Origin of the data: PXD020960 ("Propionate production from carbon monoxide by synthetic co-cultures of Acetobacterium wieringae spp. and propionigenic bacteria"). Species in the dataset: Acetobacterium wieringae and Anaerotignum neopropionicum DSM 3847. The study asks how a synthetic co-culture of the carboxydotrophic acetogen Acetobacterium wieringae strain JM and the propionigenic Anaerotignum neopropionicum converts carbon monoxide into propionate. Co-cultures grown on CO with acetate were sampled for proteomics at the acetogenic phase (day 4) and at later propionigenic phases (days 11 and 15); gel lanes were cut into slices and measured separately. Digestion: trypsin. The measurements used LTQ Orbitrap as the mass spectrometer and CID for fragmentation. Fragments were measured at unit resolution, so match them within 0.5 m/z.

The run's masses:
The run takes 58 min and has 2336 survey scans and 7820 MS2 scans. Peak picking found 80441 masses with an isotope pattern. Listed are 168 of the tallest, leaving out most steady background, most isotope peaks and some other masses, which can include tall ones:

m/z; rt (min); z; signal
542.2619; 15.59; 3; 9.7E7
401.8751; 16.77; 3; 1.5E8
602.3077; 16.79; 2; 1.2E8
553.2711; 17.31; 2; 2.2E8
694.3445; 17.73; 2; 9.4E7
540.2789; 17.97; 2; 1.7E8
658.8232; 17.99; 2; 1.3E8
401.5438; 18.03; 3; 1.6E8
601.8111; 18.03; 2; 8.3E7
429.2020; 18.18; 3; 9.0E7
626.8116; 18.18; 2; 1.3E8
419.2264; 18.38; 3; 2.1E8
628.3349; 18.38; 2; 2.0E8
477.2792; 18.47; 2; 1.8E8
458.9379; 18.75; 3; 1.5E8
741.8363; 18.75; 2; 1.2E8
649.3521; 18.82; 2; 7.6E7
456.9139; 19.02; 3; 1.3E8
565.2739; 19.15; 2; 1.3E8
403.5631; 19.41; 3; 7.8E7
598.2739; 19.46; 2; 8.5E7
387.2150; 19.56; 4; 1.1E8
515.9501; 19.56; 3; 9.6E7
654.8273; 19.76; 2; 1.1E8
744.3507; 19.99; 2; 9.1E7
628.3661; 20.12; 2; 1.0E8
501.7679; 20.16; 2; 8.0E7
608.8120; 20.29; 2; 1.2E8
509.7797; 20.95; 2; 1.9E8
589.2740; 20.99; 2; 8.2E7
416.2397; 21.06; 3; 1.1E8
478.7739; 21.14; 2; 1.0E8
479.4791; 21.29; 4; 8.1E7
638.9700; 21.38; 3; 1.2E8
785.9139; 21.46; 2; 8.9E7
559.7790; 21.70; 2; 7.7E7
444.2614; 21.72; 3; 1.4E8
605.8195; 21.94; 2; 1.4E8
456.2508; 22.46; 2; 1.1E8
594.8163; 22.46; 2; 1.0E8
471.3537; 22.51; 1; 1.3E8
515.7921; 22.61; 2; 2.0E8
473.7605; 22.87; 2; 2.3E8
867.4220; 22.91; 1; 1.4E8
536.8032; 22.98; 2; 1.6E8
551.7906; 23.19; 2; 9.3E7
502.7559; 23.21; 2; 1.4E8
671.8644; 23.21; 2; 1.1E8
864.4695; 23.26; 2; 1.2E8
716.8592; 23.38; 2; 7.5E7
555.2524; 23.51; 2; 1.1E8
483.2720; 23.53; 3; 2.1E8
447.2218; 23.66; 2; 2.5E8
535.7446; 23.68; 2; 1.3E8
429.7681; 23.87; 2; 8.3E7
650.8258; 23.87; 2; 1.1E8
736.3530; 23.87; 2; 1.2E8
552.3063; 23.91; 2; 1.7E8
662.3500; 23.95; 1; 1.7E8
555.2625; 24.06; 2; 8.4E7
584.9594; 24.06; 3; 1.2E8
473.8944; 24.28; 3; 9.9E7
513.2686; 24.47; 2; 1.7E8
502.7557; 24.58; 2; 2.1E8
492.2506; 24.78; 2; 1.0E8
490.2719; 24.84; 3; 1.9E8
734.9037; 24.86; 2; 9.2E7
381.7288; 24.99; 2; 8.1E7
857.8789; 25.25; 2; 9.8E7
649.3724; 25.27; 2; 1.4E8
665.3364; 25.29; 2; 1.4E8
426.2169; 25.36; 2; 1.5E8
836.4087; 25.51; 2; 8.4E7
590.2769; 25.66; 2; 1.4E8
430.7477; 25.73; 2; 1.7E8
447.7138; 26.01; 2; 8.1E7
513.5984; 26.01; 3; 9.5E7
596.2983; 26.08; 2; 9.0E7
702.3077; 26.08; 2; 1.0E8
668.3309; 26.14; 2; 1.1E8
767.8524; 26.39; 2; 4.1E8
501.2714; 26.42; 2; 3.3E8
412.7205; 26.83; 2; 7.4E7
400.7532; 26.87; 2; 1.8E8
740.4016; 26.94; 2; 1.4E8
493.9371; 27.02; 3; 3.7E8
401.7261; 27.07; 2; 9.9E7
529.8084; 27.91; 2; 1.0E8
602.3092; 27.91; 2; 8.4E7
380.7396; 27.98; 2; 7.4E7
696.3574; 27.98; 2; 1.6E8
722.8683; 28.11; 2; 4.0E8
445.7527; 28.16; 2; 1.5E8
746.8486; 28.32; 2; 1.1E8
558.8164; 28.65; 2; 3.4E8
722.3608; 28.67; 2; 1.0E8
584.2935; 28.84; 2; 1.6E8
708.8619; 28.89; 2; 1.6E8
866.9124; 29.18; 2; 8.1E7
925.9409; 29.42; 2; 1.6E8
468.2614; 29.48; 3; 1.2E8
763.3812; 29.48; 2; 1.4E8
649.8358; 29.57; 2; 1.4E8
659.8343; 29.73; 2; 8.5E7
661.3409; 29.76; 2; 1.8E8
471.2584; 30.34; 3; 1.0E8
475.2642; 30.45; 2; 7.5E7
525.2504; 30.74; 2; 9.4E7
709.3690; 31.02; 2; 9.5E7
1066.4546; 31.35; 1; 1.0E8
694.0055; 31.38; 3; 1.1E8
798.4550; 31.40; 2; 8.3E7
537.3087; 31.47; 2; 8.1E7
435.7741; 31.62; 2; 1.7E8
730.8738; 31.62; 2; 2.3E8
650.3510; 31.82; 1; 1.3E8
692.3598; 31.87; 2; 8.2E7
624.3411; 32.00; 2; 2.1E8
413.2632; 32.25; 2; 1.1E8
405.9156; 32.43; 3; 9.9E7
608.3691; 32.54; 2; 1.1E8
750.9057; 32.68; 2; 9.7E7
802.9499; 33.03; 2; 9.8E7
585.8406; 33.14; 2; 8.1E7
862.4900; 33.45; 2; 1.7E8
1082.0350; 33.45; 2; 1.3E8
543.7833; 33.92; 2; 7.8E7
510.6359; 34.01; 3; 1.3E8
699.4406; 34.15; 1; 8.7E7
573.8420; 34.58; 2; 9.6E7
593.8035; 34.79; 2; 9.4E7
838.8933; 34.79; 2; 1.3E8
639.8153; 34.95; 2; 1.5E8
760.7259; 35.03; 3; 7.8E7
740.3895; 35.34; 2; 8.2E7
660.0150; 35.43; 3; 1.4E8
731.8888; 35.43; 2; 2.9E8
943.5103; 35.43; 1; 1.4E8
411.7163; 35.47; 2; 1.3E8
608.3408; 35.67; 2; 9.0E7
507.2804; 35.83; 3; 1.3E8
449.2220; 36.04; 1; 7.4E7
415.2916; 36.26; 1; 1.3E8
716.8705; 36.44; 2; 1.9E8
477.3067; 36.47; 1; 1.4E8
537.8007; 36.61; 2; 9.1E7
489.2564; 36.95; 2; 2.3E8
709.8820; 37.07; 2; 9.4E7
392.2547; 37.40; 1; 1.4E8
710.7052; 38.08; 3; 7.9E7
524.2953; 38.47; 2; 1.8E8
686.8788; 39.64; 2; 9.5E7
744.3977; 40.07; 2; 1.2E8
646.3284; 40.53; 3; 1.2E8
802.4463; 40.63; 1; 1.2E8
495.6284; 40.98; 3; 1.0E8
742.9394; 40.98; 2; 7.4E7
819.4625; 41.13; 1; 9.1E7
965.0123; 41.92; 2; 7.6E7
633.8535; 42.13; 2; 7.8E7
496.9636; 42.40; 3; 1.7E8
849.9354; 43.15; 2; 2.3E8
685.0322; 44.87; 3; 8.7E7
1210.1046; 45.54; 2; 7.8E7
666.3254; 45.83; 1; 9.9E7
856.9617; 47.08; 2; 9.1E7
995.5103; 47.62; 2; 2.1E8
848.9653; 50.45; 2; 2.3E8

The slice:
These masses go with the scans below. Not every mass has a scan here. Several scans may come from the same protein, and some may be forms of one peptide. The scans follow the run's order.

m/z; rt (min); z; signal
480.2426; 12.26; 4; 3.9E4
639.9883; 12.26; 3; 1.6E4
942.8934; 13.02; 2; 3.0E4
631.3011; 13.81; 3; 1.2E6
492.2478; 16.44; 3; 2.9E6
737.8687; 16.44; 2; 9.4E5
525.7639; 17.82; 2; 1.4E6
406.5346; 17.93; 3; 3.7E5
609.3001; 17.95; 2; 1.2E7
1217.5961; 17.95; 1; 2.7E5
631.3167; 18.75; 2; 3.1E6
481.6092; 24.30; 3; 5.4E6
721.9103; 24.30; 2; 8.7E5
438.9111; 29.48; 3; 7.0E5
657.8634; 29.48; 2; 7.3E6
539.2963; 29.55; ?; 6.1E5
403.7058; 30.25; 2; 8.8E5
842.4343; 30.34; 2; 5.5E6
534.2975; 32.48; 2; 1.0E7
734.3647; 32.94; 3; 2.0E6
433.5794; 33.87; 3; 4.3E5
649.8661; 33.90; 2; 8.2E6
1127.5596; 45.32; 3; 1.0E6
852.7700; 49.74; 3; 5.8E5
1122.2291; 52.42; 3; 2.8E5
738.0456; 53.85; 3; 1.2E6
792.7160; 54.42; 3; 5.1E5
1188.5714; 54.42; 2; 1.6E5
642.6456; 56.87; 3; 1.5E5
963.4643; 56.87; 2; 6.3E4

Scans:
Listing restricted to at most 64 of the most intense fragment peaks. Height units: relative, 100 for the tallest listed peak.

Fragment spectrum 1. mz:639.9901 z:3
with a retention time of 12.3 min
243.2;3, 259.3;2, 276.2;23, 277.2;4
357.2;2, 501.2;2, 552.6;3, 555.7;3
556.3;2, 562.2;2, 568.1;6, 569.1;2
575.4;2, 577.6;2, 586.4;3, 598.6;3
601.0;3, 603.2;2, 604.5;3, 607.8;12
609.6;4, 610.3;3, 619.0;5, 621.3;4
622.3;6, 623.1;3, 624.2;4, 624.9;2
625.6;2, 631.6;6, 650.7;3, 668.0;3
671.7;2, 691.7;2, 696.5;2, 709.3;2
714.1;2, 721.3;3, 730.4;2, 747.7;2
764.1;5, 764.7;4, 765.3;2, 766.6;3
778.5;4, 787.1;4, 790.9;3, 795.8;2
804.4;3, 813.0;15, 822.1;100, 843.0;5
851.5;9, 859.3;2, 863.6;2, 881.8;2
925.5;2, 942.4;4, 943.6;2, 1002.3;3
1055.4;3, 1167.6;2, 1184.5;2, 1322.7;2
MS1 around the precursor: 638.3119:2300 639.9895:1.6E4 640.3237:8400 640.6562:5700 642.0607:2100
Putative IDs:
1. SEEINKPEKVNTSADTR (confidence 0.99)
From: Transcription termination/antitermination protein NusG (nusG, A0A136WBP7, Anaerotignum neopropionicum)
Annotation: y2 = 276.2 | y11(2+) = 609.6 | y13(2+) = 730.4 | y14(2+) = 787.1 | b15-H2O(2+) = 813.0 | b15(2+) = 822.1 | y15(2+) = 851.5

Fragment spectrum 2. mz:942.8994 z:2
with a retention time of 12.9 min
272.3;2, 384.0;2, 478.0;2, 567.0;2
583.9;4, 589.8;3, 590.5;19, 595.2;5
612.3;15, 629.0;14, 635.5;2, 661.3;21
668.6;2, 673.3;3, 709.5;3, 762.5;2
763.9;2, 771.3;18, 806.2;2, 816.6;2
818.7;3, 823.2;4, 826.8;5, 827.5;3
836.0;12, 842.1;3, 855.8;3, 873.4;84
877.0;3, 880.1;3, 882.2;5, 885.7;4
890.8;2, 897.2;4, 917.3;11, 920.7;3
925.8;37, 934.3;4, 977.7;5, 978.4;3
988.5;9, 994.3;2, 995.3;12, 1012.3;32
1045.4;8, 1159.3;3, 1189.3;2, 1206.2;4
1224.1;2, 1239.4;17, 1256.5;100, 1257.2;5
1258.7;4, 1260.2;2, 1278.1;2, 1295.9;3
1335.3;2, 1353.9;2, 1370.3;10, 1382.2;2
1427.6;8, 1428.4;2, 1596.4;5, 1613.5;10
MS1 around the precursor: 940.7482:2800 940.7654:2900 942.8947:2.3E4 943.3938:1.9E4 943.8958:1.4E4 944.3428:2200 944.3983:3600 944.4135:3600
Putative IDs:
1. DVENGNPNGDPDAGNM(ox)PR (confidence 0.99)
From: Type I-C CRISPR-associated protein Cas7/Csd2 (cas7c, A0A5D0WVF5, Acetobacterium wieringae)
Annotation: y2 = 272.3 | y5 = 590.5 | b6-NH3 = 612.3 | b6 or y12(2+) = 629.0 | y6 = 661.3 | y15(2+) = 771.3 | b8-NH3 = 823.2 | y16(2+) = 836.0 | y8 = 873.4 | b9 = 897.2 | y9 = 988.5 | b10-H2O = 994.3 | b10-NH3 = 995.3 | b10 = 1012.3 | y10 = 1045.4 | y11 = 1159.3 | y12-NH3 = 1239.4 | y12 = 1256.5 | y13 = 1370.3 | y14 = 1427.6 | y14 iso1 = 1428.4 | b16-NH3 = 1596.4 | b16 = 1613.5

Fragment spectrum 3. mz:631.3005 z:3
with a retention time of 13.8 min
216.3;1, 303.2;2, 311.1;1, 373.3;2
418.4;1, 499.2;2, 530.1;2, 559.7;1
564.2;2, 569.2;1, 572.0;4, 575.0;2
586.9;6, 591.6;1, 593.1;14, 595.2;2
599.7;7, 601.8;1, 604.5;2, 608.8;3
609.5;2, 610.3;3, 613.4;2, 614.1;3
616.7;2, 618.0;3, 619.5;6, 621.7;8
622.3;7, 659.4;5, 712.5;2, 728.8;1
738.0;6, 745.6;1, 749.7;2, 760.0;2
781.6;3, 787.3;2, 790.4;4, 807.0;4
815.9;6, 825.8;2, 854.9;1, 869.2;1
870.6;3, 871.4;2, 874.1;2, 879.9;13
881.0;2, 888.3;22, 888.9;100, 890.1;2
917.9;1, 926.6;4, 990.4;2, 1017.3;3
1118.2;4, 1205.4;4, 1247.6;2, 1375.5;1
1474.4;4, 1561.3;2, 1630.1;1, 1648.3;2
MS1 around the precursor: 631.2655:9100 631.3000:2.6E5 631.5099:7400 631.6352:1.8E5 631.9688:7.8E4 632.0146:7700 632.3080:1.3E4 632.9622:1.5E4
Putative IDs: none found

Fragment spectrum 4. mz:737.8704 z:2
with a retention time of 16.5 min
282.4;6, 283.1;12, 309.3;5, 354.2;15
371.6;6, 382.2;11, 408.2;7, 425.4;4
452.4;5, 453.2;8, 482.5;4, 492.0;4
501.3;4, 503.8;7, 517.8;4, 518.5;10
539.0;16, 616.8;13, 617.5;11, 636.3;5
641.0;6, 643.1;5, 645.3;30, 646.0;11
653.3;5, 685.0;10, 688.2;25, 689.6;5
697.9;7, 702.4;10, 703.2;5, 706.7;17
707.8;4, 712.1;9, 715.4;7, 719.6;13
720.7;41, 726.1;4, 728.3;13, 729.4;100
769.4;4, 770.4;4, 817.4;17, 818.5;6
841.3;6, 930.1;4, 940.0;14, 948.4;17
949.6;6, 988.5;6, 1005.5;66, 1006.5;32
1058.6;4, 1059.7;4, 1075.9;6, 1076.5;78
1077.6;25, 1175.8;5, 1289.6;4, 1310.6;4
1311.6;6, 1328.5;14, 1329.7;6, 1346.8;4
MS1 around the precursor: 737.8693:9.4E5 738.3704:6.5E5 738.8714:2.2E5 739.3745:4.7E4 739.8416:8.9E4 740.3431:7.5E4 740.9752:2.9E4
Putative IDs:
1. ANGGVAGMEAVNKEK (confidence 0.99)
From: Phosphoserine aminotransferase (serC, A0A5D0WNC9, Acetobacterium wieringae)
Annotation: b4-NH3 = 283.1 | b5-NH3 = 382.2 | b6-H2O = 452.4 | b6-NH3 = 453.2 | y4-NH3 = 501.3 | y4 = 518.5 | y10(2+) = 539.0 | y12(2+) = 616.8 | y5 = 617.5 | y13(2+) = 645.3 | y6 = 688.2 | y14(2+) = 702.4 | b9-H2O = 769.4 | b9-NH3 = 770.4 | y7 = 817.4 | y7 iso1 = 818.5 | b10-NH3 = 841.3 | y8 = 948.4 | y8 iso1 = 949.6 | y9-NH3 = 988.5 | y9 = 1005.5 | y9 iso1 = 1006.5 | y10-H2O = 1058.6 | y10 = 1076.5 | y10 iso1 = 1077.6 | y11 = 1175.8 | y13 = 1289.6 | b14-H2O = 1310.6 | b14-NH3 = 1311.6 | b14 = 1328.5 | b14 iso1 = 1329.7

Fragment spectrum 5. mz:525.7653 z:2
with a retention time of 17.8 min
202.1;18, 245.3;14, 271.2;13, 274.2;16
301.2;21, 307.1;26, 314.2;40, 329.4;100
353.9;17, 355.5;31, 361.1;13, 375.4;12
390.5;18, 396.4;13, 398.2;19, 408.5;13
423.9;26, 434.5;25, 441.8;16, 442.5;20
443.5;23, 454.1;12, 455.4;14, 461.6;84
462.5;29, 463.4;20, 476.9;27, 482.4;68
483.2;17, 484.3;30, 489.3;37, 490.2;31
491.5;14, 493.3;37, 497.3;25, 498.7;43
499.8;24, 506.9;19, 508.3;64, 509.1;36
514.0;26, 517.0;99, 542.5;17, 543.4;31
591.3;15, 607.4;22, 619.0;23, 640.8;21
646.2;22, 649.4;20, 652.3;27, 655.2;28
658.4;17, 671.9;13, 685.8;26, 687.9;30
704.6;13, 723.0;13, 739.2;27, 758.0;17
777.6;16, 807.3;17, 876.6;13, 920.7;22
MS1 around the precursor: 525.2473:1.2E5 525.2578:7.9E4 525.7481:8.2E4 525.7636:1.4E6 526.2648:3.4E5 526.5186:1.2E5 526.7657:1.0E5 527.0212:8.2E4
Putative IDs:
1. EYNTTIPGR (confidence 0.65)
From: Probable D-serine dehydratase (dsdA, A0A136WD75, Anaerotignum neopropionicum), if the peptide is right
Annotation: y3 = 329.4 | y4 = 442.5 | y8(2+) = 461.6 | b4 = 508.3 | parent-H2O(2+) = 517.0 | y5 = 543.4 | b5-H2O = 591.3 | b8 = 876.6

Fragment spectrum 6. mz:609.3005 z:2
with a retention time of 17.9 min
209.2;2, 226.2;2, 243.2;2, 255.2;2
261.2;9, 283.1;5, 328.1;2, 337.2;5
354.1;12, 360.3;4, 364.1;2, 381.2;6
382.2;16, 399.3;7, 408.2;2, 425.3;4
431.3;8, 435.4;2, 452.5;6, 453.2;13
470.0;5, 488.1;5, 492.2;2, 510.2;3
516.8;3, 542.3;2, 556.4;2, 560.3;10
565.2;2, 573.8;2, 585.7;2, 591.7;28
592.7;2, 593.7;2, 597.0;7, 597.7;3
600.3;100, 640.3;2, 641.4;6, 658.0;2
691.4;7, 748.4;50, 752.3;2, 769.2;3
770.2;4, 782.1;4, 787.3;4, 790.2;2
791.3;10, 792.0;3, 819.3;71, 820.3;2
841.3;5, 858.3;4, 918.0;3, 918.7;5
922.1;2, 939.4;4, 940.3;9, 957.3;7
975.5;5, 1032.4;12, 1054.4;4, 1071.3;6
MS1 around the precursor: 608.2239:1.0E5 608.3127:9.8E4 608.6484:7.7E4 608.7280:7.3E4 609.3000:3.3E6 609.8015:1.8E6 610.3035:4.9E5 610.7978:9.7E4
Relative to scan 4, the neutral mass is about 257.14 Da lighter. Shifted by that mass: that scan's b14 to 1071.3 (b12 here), y4 to 261.2 (y2 here), y5 to 360.3 (y3 here), y6 to 431.3 (y4 here), y7 to 560.3 (y5 here).
Putative IDs:
1. ANGGVAGMEAVNK (confidence 0.99)
From: Phosphoserine aminotransferase (serC, A0A5D0WNC9, Acetobacterium wieringae)
Annotation: b3-NH3 = 226.2 | y2 = 261.2 | b4-NH3 = 283.1 | y3 = 360.3 | b5-H2O = 381.2 | b5-NH3 = 382.2 | b5 = 399.3 | y4 = 431.3 | b6-NH3 = 453.2 | b7-NH3 = 510.2 | y11(2+) = 516.8 | y5 = 560.3 | parent-H2O(2+) = 600.3 | b8-H2O = 640.3 | b8-NH3 = 641.4 | y6 = 691.4 | y7 = 748.4 | b9-NH3 = 770.2 | b9 = 787.3 | y8 = 819.3 | y8 iso1 = 820.3 | b10-NH3 = 841.3 | b10 = 858.3 | b11-H2O = 939.4 | b11-NH3 = 940.3 | y10 = 975.5 | y11 = 1032.4 | b12-NH3 = 1054.4 | b12 = 1071.3

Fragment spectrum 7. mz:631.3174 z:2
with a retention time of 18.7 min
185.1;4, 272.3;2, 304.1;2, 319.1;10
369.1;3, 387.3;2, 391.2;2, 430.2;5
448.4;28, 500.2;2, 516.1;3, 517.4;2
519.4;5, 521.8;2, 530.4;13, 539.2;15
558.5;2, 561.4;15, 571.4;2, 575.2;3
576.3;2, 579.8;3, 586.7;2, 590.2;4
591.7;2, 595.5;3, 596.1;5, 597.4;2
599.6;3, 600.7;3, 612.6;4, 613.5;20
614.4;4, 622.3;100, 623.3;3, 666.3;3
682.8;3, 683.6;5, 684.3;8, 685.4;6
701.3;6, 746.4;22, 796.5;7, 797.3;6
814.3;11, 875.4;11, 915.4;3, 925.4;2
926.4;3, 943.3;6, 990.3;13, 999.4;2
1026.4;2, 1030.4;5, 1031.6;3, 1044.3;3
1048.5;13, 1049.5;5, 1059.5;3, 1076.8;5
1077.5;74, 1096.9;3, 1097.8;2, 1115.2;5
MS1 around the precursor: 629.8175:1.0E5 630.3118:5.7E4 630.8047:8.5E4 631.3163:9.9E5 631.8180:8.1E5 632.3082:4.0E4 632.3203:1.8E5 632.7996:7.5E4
Putative IDs:
1. ALSDENAIETAK (confidence 0.99)
From: Radical SAM superfamily protein (CLNEO_12190, A0A136WFC3, Anaerotignum neopropionicum)
Annotation: b2 = 185.1 | b3 = 272.3 | y3 = 319.1 | b4-H2O = 369.1 | b4 = 387.3 | y4-H2O = 430.2 | y4 = 448.4 | b5 = 516.1 | y10-H2O(2+) = 530.4 | y10(2+) = 539.2 | y5 = 561.4 | parent-H2O(2+) = 622.3 | b7-NH3 = 684.3 | b7 = 701.3 | y7 = 746.4 | b8 = 814.3 | y8 = 875.4 | a9 = 915.4 | b9-H2O = 925.4 | b9-NH3 = 926.4 | b9 = 943.3 | y9 = 990.3 | b10-H2O = 1026.4 | b10 = 1044.3 | y10-H2O = 1059.5 | y10 = 1077.5

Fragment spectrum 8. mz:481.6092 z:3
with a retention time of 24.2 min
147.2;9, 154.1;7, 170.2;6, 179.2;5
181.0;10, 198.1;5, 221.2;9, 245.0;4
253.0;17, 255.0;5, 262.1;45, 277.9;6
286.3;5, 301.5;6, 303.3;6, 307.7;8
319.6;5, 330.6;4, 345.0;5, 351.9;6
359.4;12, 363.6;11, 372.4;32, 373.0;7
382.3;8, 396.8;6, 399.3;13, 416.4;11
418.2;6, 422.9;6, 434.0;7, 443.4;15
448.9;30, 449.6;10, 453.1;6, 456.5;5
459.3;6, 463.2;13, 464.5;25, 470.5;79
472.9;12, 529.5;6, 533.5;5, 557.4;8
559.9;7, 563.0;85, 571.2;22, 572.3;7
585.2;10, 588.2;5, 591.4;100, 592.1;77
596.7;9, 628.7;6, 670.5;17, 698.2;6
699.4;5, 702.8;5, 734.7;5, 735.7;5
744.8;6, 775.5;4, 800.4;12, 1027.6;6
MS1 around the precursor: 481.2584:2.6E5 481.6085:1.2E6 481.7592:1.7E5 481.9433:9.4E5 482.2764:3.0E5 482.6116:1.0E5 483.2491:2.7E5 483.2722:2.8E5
Putative IDs:
1. NM(ox)GPAGVTAVIIRK (confidence 0.99)
From: Phosphoserine aminotransferase (serC, A0A5D0WNC9, Acetobacterium wieringae)
Annotation: y1 = 147.2 | b2 = 262.1 | y2-NH3 = 286.3 | y2 = 303.3 | y3-NH3 or b9-H2O(2+) = 399.3 | y3 = 416.4 | b10-H2O(2+) = 448.9 | a5 = 459.3 | y4 = 529.5 | y11(2+) = 563.0 | b12(2+) = 571.2 | y12(2+) = 591.4 | b11 = 1027.6

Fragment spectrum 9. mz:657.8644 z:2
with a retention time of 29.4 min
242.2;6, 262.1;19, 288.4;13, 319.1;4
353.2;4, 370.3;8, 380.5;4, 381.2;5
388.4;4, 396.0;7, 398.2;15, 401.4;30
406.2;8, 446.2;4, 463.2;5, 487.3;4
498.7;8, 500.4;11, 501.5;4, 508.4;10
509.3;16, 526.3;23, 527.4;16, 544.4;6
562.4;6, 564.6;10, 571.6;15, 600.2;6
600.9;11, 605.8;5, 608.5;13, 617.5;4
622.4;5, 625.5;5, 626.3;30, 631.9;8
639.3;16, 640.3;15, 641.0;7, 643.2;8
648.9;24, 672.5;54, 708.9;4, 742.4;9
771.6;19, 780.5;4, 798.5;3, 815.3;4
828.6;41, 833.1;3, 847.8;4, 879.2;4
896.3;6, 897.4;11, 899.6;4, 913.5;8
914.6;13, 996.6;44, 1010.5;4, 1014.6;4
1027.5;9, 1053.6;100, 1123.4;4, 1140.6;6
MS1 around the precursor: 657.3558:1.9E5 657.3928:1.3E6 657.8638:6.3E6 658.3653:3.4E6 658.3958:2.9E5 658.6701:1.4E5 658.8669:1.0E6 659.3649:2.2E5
Compared with scan 8, this peptide measures about 128.09 Da lighter. Shared peaks include scan 8's b2 and b11. Moved by the same mass: that scan's y3 to 288.4 (y2 here), y4 to 401.4 (y3 here).
Putative IDs:
1. NM(ox)GPAGVTAVIIR (confidence 0.99)
From: Phosphoserine aminotransferase (serC, A0A5D0WNC9, Acetobacterium wieringae)
Annotation: b2 = 262.1 | y2 = 288.4 | b3 = 319.1 | b4-H2O = 398.2 | y3 = 401.4 | b5 = 487.3 | y4 = 500.4 | y4 iso1 = 501.5 | b6-H2O = 526.3 | b6 = 544.4 | y5 = 571.6 | y12(2+) = 600.9 | b7-H2O = 625.5 | b7-NH3 = 626.3 | b7 = 643.2 | parent-H2O(2+) = 648.9 | y6 = 672.5 | y7 = 771.6 | b9-NH3 = 798.5 | b9 = 815.3 | y8 = 828.6 | b10-NH3 = 897.4 | y9 = 899.6 | b10 = 914.6 | y10 = 996.6 | b11-NH3 = 1010.5 | b11 = 1027.5 | y11 = 1053.6 | b12 = 1140.6

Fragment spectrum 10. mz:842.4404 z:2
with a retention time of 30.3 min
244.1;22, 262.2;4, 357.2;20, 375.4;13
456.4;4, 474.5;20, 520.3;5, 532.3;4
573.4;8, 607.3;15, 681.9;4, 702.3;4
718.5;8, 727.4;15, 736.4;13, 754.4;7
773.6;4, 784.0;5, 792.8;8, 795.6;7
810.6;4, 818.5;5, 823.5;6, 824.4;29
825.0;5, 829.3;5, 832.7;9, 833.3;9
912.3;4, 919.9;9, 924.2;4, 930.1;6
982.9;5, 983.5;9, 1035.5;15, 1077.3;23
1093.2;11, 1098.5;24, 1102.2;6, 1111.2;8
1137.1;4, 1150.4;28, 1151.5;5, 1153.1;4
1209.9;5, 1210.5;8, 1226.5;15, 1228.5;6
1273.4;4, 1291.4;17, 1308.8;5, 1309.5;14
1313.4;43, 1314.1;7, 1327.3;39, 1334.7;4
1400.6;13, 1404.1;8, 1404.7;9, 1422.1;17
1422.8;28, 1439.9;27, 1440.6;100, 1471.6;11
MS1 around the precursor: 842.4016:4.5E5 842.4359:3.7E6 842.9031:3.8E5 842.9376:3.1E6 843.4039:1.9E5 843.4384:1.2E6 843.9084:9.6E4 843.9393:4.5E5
Putative IDs:
1. VIASSQDQTFSYIPK (confidence 0.90)
From: Phosphoserine aminotransferase (serC, A0A5D0WNC9, Acetobacterium wieringae)
Annotation: y2 = 244.1 | y3 = 357.2 | y4 = 520.3 | y5 = 607.3 | y13-H2O(2+) = 727.4 | y13(2+) or y6-H2O = 736.4 | y6 = 754.4 | y14(2+) = 792.8 | b8 = 829.3 | parent-H2O(2+) = 833.3 | b9-H2O = 912.3 | y8 = 983.5 | y9 = 1098.5 | y10 = 1226.5 | b12-H2O = 1309.5 | y11 = 1313.4 | y12 = 1400.6 | b13 = 1440.6 | y13 = 1471.6

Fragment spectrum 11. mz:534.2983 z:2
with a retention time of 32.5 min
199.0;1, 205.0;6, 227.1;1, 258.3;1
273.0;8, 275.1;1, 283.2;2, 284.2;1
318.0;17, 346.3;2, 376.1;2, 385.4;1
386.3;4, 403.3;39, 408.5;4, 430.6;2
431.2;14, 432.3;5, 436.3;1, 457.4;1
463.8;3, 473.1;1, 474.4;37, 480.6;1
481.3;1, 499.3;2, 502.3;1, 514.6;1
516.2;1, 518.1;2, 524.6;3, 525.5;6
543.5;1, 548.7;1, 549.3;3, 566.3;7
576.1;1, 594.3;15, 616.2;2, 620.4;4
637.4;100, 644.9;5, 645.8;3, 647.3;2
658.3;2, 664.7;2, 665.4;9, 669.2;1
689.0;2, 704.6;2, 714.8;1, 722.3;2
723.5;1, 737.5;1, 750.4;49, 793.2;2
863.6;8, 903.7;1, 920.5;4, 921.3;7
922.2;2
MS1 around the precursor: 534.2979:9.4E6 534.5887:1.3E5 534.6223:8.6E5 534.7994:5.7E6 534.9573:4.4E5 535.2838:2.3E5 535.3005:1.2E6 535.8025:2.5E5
Putative IDs:
1. FGLLYAGAQK (confidence 0.50)
2. FGLIYAGAQK (confidence 0.50)
The sequence fits with Ile and with Leu.
From: Phosphoserine aminotransferase (serC, A0A5D0WNC9, Acetobacterium wieringae)
Annotation, assuming the first: b2 = 205.0 | y3 = 346.3 | y4-NH3 = 386.3 | y4 = 403.3 | b4 = 431.2 | y5 = 474.4 | parent-H2O(2+) = 525.5 | a5 = 566.3 | b5 = 594.3 | y6-NH3 = 620.4 | y6 = 637.4 | b6 = 665.4 | y7 = 750.4 | y8 = 863.6 | y9 = 920.5

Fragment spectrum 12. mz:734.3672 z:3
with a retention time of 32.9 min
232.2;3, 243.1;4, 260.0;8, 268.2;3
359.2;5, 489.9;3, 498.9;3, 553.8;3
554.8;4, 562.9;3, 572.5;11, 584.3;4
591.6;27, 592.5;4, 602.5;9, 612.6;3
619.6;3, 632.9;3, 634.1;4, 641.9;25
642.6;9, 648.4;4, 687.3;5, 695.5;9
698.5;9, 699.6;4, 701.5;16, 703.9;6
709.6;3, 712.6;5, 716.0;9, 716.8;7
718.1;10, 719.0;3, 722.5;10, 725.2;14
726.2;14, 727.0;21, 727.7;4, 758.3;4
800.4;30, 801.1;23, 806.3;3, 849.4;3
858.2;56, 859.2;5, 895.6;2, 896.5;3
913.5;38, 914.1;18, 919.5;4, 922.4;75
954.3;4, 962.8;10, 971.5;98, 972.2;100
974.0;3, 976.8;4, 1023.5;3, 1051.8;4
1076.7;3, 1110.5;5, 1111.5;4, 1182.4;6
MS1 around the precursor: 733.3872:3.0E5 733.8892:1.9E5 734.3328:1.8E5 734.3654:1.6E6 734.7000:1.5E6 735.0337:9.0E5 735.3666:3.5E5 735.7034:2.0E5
Putative IDs:
1. VC(cam)VQDFGLTGQTHADGLAVGR (confidence 0.99)
From: Probable D-serine dehydratase (dsdA, A0A136WD75, Anaerotignum neopropionicum)
Annotation: b2 = 260.0 | b3 = 359.2 | y10(2+) = 498.9 | y11(2+) = 562.9 | y6 = 572.5 | b5-H2O = 584.3 | y12(2+) = 591.6 | b5 = 602.5 | y13(2+) = 641.9 | y14(2+) = 698.5 | y20(3+) = 701.5 | y15-H2O(2+) = 718.1 | b13(2+) = 722.5 | y15(2+) = 727.0 | y16(2+) = 800.4 | y17(2+) = 858.2 | y9 = 895.6 | b8 = 919.5 | y18(2+) = 922.4 | y19-H2O(2+) = 962.8 | y19(2+) = 971.5 | y20(2+) = 1051.8

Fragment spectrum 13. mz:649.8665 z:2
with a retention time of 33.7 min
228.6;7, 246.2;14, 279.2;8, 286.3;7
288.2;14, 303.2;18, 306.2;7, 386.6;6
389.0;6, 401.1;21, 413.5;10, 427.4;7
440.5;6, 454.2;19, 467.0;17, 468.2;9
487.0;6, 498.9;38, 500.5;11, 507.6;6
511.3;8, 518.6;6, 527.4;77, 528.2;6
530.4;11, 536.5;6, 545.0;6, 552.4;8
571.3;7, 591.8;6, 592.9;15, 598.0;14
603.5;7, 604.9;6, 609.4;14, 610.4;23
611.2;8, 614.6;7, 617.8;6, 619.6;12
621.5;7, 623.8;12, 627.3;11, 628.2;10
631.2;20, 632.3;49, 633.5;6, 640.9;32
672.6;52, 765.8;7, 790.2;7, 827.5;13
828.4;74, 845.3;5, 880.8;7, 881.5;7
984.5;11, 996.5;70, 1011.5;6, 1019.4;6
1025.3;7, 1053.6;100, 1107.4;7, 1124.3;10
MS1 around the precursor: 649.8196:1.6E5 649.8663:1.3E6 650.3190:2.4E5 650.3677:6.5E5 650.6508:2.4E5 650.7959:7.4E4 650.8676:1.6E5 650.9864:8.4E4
Against scan 9, the neutral mass is about 16.00 Da lighter. The peaks in common include that scan's y2, y3, y4, y5, y6, y8, y10 and y11. Moved by the same mass, divided by the ion's charge: scan 9's b2 to 246.2, b3 to 303.2, b7 to 627.3, b11 to 1011.5, y12(2+) to 592.9.
Putative IDs:
1. NMGPAGVTAVIIR (confidence 0.99)
From: Phosphoserine aminotransferase (serC, A0A5D0WNC9, Acetobacterium wieringae)
Annotation: b2 = 246.2 | y2 = 288.2 | b3 = 303.2 | y3 = 401.1 | b5-NH3 = 454.2 | y10(2+) = 498.9 | y4 = 500.5 | b6-NH3 = 511.3 | y11(2+) = 527.4 | y5 = 571.3 | y12(2+) = 592.9 | b7-H2O = 609.4 | b7 = 627.3 | parent-H2O(2+) = 640.9 | y6 = 672.6 | y8 = 828.4 | y10 = 996.5 | b11 = 1011.5 | y11 = 1053.6

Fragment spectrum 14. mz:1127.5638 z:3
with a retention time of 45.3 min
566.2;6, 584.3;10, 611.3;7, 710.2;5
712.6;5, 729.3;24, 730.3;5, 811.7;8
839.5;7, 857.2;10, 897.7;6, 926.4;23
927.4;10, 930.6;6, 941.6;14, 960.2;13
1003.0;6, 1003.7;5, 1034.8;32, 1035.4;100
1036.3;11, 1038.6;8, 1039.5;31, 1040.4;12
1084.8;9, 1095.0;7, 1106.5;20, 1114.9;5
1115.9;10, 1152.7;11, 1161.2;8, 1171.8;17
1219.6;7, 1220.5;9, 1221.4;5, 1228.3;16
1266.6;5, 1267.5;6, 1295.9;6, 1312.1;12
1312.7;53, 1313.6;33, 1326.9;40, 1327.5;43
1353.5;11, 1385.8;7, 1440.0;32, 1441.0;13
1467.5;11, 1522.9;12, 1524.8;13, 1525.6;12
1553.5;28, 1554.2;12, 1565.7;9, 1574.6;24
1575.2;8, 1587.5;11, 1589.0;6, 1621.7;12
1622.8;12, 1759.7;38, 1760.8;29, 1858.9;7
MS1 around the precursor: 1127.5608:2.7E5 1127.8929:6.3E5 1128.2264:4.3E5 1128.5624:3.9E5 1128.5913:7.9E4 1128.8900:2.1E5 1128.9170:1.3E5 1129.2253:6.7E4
Putative IDs:
1. FKPENIPDTGNVPLVGDM(ox)SSNILSEVYDVSK (confidence 0.99)
From: Phosphoserine aminotransferase (serC, A0A5D0WNC9, Acetobacterium wieringae)
Annotation: y5 = 611.3 | y6 = 710.2 | b6 = 729.3 | b6 iso1 = 730.3 | b15(2+) = 811.7 | y7 = 839.5 | b17(2+) = 897.7 | y8 = 926.4 | y8 iso1 = 927.4 | b8 = 941.6 | y19(2+) = 1035.4 | y9 = 1039.5 | y9 iso1 = 1040.4 | y20(2+) = 1084.8 | b21-NH3(2+) or b21-H2O(2+) = 1106.5 | b21(2+) = 1114.9 | y10 = 1152.7 | y22-H2O(2+) = 1161.2 | b22(2+) = 1171.8 | y23(2+) = 1220.5 | b23(2+) = 1228.3 | y11 = 1266.6 | b12 = 1312.7 | b12 iso1 = 1313.6 | y25(2+) = 1326.9 | b25-H2O(2+) or b25-NH3(2+) = 1327.5 | y12 = 1353.5 | b26(2+) = 1385.8 | y27(2+) = 1440.0 | b27(2+) = 1467.5 | b14 = 1522.9 | b28(2+) = 1524.8 | y29(2+) = 1553.5 | b29-H2O(2+) or b29-NH3(2+) = 1565.7 | b29(2+) = 1574.6 | b15 = 1621.7 | b15 iso1 = 1622.8 | y16 = 1759.7 | y16 iso1 = 1760.8 | y17 = 1858.9

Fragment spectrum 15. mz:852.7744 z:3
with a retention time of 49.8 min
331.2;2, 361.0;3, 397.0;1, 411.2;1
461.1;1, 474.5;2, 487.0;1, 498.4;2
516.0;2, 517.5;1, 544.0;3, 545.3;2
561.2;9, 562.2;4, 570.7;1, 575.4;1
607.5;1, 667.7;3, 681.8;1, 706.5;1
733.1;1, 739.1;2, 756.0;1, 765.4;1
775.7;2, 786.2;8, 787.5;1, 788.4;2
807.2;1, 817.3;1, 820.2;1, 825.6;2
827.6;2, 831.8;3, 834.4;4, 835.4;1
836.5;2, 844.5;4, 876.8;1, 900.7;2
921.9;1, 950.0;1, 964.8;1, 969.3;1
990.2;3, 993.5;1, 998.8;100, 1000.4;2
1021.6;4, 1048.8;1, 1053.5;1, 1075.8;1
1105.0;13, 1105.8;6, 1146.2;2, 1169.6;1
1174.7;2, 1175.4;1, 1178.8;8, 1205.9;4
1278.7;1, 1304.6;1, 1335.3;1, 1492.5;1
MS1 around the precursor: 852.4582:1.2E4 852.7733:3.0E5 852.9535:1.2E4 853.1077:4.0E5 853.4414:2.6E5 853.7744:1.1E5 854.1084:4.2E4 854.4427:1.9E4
Putative IDs:
1. SLM(ox)NVPFITGSDELDALFVKESK (confidence 0.90)
From: Phosphoserine aminotransferase (serC, A0A5D0WNC9, Acetobacterium wieringae)
Annotation: b5 = 561.2 | b5 iso1 = 562.2 | y21(3+) = 786.2 | b7-NH3 = 788.4 | y18(2+) = 998.8 | y20(2+) = 1105.0 | y21(2+) = 1178.8 | b22(2+) = 1205.9

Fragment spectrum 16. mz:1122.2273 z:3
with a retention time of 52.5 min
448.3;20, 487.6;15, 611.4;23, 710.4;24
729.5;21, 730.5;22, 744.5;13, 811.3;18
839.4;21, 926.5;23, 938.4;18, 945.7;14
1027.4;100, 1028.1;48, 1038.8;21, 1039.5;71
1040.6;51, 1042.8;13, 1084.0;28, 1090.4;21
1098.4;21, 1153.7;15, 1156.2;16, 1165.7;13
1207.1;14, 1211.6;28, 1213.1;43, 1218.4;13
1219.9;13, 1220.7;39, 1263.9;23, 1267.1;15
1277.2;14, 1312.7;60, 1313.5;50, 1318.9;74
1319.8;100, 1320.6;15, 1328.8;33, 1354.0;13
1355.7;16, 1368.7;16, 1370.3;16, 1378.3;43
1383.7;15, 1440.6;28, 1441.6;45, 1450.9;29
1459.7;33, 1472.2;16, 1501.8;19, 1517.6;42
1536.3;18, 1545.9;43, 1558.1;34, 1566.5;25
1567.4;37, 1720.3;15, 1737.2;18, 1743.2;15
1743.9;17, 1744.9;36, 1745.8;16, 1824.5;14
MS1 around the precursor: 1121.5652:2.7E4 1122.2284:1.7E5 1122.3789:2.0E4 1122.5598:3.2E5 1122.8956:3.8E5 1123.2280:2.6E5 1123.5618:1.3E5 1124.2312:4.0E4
Relative to scan 14, this peptide measures about 16.01 Da lighter. Shared peaks include that scan's b6, b12, b15(2+), y5, y6, y7, y8 and y9. Shifted by that mass, divided by the ion's charge: scan 14's b27(2+) to 1459.7, b29(2+) to 1566.5, y16 to 1743.9, y19(2+) to 1027.4, y25(2+) to 1318.9.
Putative IDs:
1. FKPENIPDTGNVPLVGDMSSNILSEVYDVSK (confidence 0.99)
From: Phosphoserine aminotransferase (serC, A0A5D0WNC9, Acetobacterium wieringae)
Annotation: y4 = 448.3 | y5 = 611.4 | y6 = 710.4 | b6 = 729.5 | b15(2+) = 811.3 | y7 = 839.4 | y8 = 926.5 | y19(2+) = 1027.4 | y9 = 1039.5 | y9 iso1 = 1040.6 | y23(2+) = 1213.1 | b24(2+) = 1263.9 | b12 = 1312.7 | b12 iso1 = 1313.5 | y25(2+) = 1318.9 | b26-H2O(2+) = 1368.7 | y13 = 1440.6 | b27(2+) = 1459.7 | y29-H2O(2+) = 1536.3 | b29(2+) = 1566.5 | y16 = 1743.9

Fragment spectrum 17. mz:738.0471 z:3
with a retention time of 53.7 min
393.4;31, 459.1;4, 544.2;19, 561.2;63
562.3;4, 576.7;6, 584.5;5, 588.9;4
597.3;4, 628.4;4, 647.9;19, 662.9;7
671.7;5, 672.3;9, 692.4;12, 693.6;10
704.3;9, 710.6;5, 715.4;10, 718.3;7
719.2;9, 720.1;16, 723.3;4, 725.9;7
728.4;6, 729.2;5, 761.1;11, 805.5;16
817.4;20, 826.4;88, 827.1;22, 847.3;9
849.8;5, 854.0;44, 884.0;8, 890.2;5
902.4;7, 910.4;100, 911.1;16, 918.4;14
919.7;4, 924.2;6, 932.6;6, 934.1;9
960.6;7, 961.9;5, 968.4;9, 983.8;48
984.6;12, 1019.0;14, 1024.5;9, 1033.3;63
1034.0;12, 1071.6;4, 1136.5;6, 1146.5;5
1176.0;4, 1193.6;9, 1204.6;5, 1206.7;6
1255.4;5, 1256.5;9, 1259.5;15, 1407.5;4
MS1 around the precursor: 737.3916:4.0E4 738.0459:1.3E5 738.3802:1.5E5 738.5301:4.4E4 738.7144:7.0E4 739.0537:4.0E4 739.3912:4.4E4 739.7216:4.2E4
Against scan 15, the neutral mass is about 344.18 Da lighter. Recurring here: that scan's b5. Moved by the same mass, divided by the ion's charge: that scan's b22(2+) to 1033.3 (b19(2+) here), y18(2+) to 826.4 (y15(2+) here).
Putative IDs:
1. SLM(ox)NVPFITGSDELDALFVK (confidence 0.99)
From: Phosphoserine aminotransferase (serC, A0A5D0WNC9, Acetobacterium wieringae)
Annotation: y3 = 393.4 | b5-NH3 = 544.2 | b5 = 561.2 | b5 iso1 = 562.3 | y11(2+) = 597.3 | y12(2+) = 647.9 | y6 = 692.4 | y13(2+) or b13(2+) = 704.3 | b14(2+) = 761.1 | y7 = 805.5 | y15-H2O(2+) = 817.4 | y15(2+) = 826.4 | b16(2+) = 854.0 | b17(2+) = 910.4 | b8 = 918.4 | b18(2+) = 983.8 | b19-H2O(2+) = 1024.5 | b19(2+) = 1033.3 | y10 = 1136.5 | y11 = 1193.6

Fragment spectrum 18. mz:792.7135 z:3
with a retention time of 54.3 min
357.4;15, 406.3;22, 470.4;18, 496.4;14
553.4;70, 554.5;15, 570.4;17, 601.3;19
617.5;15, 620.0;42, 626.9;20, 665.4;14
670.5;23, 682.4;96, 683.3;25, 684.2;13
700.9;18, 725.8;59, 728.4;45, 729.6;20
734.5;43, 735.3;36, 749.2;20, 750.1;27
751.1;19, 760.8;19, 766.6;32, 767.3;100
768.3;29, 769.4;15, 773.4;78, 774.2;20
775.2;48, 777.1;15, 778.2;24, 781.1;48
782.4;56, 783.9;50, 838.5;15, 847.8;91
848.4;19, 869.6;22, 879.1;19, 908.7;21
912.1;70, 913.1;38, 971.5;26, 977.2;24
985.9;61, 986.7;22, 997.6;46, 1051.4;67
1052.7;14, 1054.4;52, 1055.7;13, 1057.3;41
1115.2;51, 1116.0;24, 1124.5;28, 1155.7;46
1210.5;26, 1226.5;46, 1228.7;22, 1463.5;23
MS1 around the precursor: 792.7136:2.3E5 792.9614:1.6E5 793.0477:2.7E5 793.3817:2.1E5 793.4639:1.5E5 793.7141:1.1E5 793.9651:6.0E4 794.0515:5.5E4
Putative IDs:
1. ASIYNAM(ox)PM(ox)AGIDTLIEFMQK (confidence 0.99)
From: Phosphoserine aminotransferase (serC, A0A5D0WNC9, Acetobacterium wieringae)
Annotation: y3 = 406.3 | y4 = 553.4 | y4 iso1 = 554.5 | b11(2+) = 570.4 | b12(2+) = 626.9 | y5 = 682.4 | b14-H2O(2+) = 725.8 | b14(2+) = 735.3 | b7-H2O = 749.2 | b7 = 767.3 | b7 iso1 = 768.3 | b15-H2O(2+) = 782.4 | b16(2+) = 847.8 | y15(2+) = 879.1 | y7 = 908.7 | y17(2+) = 971.5 | b18-H2O(2+) = 977.2 | b18(2+) = 985.9 | b19(2+) = 1051.4 | b20(2+) = 1116.0 | y9 = 1124.5

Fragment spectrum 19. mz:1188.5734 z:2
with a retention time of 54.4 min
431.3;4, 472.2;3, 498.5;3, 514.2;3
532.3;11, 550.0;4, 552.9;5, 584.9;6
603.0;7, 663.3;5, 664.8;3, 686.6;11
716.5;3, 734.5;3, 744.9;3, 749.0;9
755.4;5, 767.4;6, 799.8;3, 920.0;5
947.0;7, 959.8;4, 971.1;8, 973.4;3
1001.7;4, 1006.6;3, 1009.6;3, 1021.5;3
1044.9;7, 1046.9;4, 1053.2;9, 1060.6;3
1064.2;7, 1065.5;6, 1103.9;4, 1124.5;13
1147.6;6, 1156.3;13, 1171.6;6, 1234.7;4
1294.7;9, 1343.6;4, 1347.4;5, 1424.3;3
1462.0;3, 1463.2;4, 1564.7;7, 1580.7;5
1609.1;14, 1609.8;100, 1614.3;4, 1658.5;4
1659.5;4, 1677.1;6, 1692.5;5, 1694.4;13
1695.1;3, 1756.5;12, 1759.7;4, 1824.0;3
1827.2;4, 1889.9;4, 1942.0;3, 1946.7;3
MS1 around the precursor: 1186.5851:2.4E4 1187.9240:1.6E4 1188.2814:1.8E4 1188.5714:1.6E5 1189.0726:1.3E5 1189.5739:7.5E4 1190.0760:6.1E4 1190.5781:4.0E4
Putative IDs:
1. ASIYNAM(ox)PM(ox)AGIDTLIEFMQK (confidence 0.90)
From: Phosphoserine aminotransferase (serC, A0A5D0WNC9, Acetobacterium wieringae)
Annotation: b5-NH3 = 532.3 | b7 = 767.4 | y8 = 1009.6 | y18(2+) = 1053.2 | b10-NH3 = 1065.5 | y9 = 1124.5 | b12-H2O = 1234.7 | y11 = 1294.7 | b15-NH3 = 1564.7 | y14 = 1609.8 | b16 = 1694.4 | y15 = 1756.5 | y17 = 1942.0

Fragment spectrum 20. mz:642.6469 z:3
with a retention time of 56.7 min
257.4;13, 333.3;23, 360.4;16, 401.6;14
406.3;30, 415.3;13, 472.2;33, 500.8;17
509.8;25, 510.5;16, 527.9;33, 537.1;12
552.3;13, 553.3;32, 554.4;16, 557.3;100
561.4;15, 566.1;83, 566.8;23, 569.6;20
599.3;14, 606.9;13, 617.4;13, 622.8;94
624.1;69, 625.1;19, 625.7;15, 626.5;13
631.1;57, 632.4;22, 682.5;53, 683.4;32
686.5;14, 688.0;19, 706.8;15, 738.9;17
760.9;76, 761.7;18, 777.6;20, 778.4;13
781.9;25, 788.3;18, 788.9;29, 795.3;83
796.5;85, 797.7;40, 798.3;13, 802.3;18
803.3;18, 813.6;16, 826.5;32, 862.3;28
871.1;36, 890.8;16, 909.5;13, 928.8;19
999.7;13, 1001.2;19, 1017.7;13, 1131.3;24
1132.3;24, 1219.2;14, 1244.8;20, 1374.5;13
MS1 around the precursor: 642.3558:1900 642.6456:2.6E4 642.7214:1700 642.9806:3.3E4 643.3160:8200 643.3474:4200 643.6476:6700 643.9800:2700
Against scan 18, this peptide measures about 450.20 Da lighter. The peaks in common include scan 18's y3, y4 and y5. Moved by the same mass, divided by the ion's charge: that scan's b12(2+) to 401.6 (b8(2+) here), b14(2+) to 509.8 (b10(2+) here), b16(2+) to 622.8 (b12(2+) here), b18(2+) to 760.9 (b14(2+) here), b19(2+) to 826.5 (b15(2+) here).
Putative IDs:
1. NAM(ox)PMAGIDTLIEFMQK (confidence 0.95)
2. NAMPM(ox)AGIDTLIEFMQK (confidence 0.05)
The doubt is over which residue is modified.
From: Phosphoserine aminotransferase (serC, A0A5D0WNC9, Acetobacterium wieringae)
Annotation, assuming the first: b3 = 333.3 | b8(2+) = 401.6 | y3 = 406.3 | b10-H2O(2+) = 500.8 | b10(2+) = 509.8 | y4 = 553.3 | b11-H2O(2+) = 557.3 | b5 = 561.4 | b11(2+) = 566.1 | b12(2+) = 622.8 | b6 = 632.4 | y5 = 682.5 | b14(2+) = 760.9 | y6 = 795.3 | b8 = 802.3 | b15(2+) = 826.5 | y15(2+) = 871.1 | b16(2+) = 890.8 | b12 = 1244.8

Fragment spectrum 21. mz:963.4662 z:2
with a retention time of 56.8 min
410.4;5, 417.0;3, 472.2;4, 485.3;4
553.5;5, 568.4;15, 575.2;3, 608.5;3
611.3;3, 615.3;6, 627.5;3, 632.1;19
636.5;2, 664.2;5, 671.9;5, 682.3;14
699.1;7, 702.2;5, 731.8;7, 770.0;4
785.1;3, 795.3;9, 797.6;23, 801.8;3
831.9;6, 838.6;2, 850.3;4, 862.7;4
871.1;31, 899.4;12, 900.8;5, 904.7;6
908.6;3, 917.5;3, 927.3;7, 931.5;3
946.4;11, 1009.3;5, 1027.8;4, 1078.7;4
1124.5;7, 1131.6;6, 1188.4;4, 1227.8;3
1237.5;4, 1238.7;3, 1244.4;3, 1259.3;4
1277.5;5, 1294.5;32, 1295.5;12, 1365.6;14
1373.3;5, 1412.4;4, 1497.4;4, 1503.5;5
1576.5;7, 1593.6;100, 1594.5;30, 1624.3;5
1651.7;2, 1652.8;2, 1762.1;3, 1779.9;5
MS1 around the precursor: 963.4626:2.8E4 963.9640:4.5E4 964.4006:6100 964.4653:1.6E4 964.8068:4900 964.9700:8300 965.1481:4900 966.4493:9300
Same neutral mass as scan 20, at another charge and at about the same time. Shared peaks include scan 20's b6, b12, y5, y6 and y15(2+).
Putative IDs:
1. NAM(ox)PMAGIDTLIEFMQK (confidence 0.99)
From: Phosphoserine aminotransferase (serC, A0A5D0WNC9, Acetobacterium wieringae)
Annotation: b6-NH3 = 615.3 | b6 = 632.1 | y5-H2O = 664.2 | y5 = 682.3 | b8-NH3 = 785.1 | y6 = 795.3 | y14(2+) = 797.6 | y15(2+) = 871.1 | b9-H2O = 899.4 | y9 = 1124.5 | b11 = 1131.6 | y10 = 1237.5 | y10 iso1 = 1238.7 | b12 = 1244.4 | y11-NH3 = 1277.5 | y11 = 1294.5 | y11 iso1 = 1295.5 | y12 = 1365.6 | b14-NH3 = 1503.5 | y14 = 1593.6 | y14 iso1 = 1594.5 | b15 = 1651.7 | b15 iso1 = 1652.8

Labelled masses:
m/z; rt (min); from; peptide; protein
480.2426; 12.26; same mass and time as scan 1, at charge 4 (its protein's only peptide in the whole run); SEEINKPEKVNTSADTR; nusG (rests on one peptide)
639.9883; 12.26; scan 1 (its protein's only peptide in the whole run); SEEINKPEKVNTSADTR; nusG (rests on one peptide)
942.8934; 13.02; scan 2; DVENGNPNGDPDAGNM(ox)PR; cas7c
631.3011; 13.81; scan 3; unknown; -
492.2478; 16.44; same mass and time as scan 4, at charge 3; ANGGVAGMEAVNKEK; serC
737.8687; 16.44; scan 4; ANGGVAGMEAVNKEK; serC
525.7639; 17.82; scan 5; EYNTTIPGR (uncertain); dsdA, if the peptide is right
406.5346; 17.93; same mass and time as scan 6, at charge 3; ANGGVAGMEAVNK; serC
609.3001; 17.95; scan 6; ANGGVAGMEAVNK; serC
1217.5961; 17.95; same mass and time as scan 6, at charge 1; ANGGVAGMEAVNK; serC
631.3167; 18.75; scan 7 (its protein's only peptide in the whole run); ALSDENAIETAK; Radical SAM superfamily protein (A0A136WFC3) (rests on one peptide)
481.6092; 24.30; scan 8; NM(ox)GPAGVTAVIIRK; serC
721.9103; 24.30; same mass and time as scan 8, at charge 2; NM(ox)GPAGVTAVIIRK; serC
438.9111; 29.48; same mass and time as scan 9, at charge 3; NM(ox)GPAGVTAVIIR; serC
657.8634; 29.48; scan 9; NM(ox)GPAGVTAVIIR; serC
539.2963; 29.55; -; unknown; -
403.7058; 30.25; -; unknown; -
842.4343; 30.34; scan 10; VIASSQDQTFSYIPK; serC
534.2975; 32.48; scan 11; FGLLYAGAQK (I or L uncertain); serC
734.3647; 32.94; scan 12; VC(cam)VQDFGLTGQTHADGLAVGR; dsdA
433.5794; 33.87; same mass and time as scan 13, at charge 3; NMGPAGVTAVIIR; serC
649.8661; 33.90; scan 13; NMGPAGVTAVIIR; serC
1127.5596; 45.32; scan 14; FKPENIPDTGNVPLVGDM(ox)SSNILSEVYDVSK; serC
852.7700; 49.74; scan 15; SLM(ox)NVPFITGSDELDALFVKESK; serC
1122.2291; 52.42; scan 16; FKPENIPDTGNVPLVGDMSSNILSEVYDVSK; serC
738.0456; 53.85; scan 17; SLM(ox)NVPFITGSDELDALFVK; serC
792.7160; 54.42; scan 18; ASIYNAM(ox)PM(ox)AGIDTLIEFMQK; serC
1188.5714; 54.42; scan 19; ASIYNAM(ox)PM(ox)AGIDTLIEFMQK; serC
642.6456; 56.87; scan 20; NAM(ox)PMAGIDTLIEFMQK (site uncertain); serC
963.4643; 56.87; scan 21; NAM(ox)PMAGIDTLIEFMQK; serC

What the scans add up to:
- Scans 4, 6, 8, 9, 10, 11, 13, 14, 15, 16, 17, 18, 19, 20 and 21: 11 peptides of Phosphoserine aminotransferase (serC, A0A5D0WNC9, Acetobacterium wieringae). These scans cover residues 118-132, 158-212, 258-272, 296-318 and 336-356 of its 362 residues.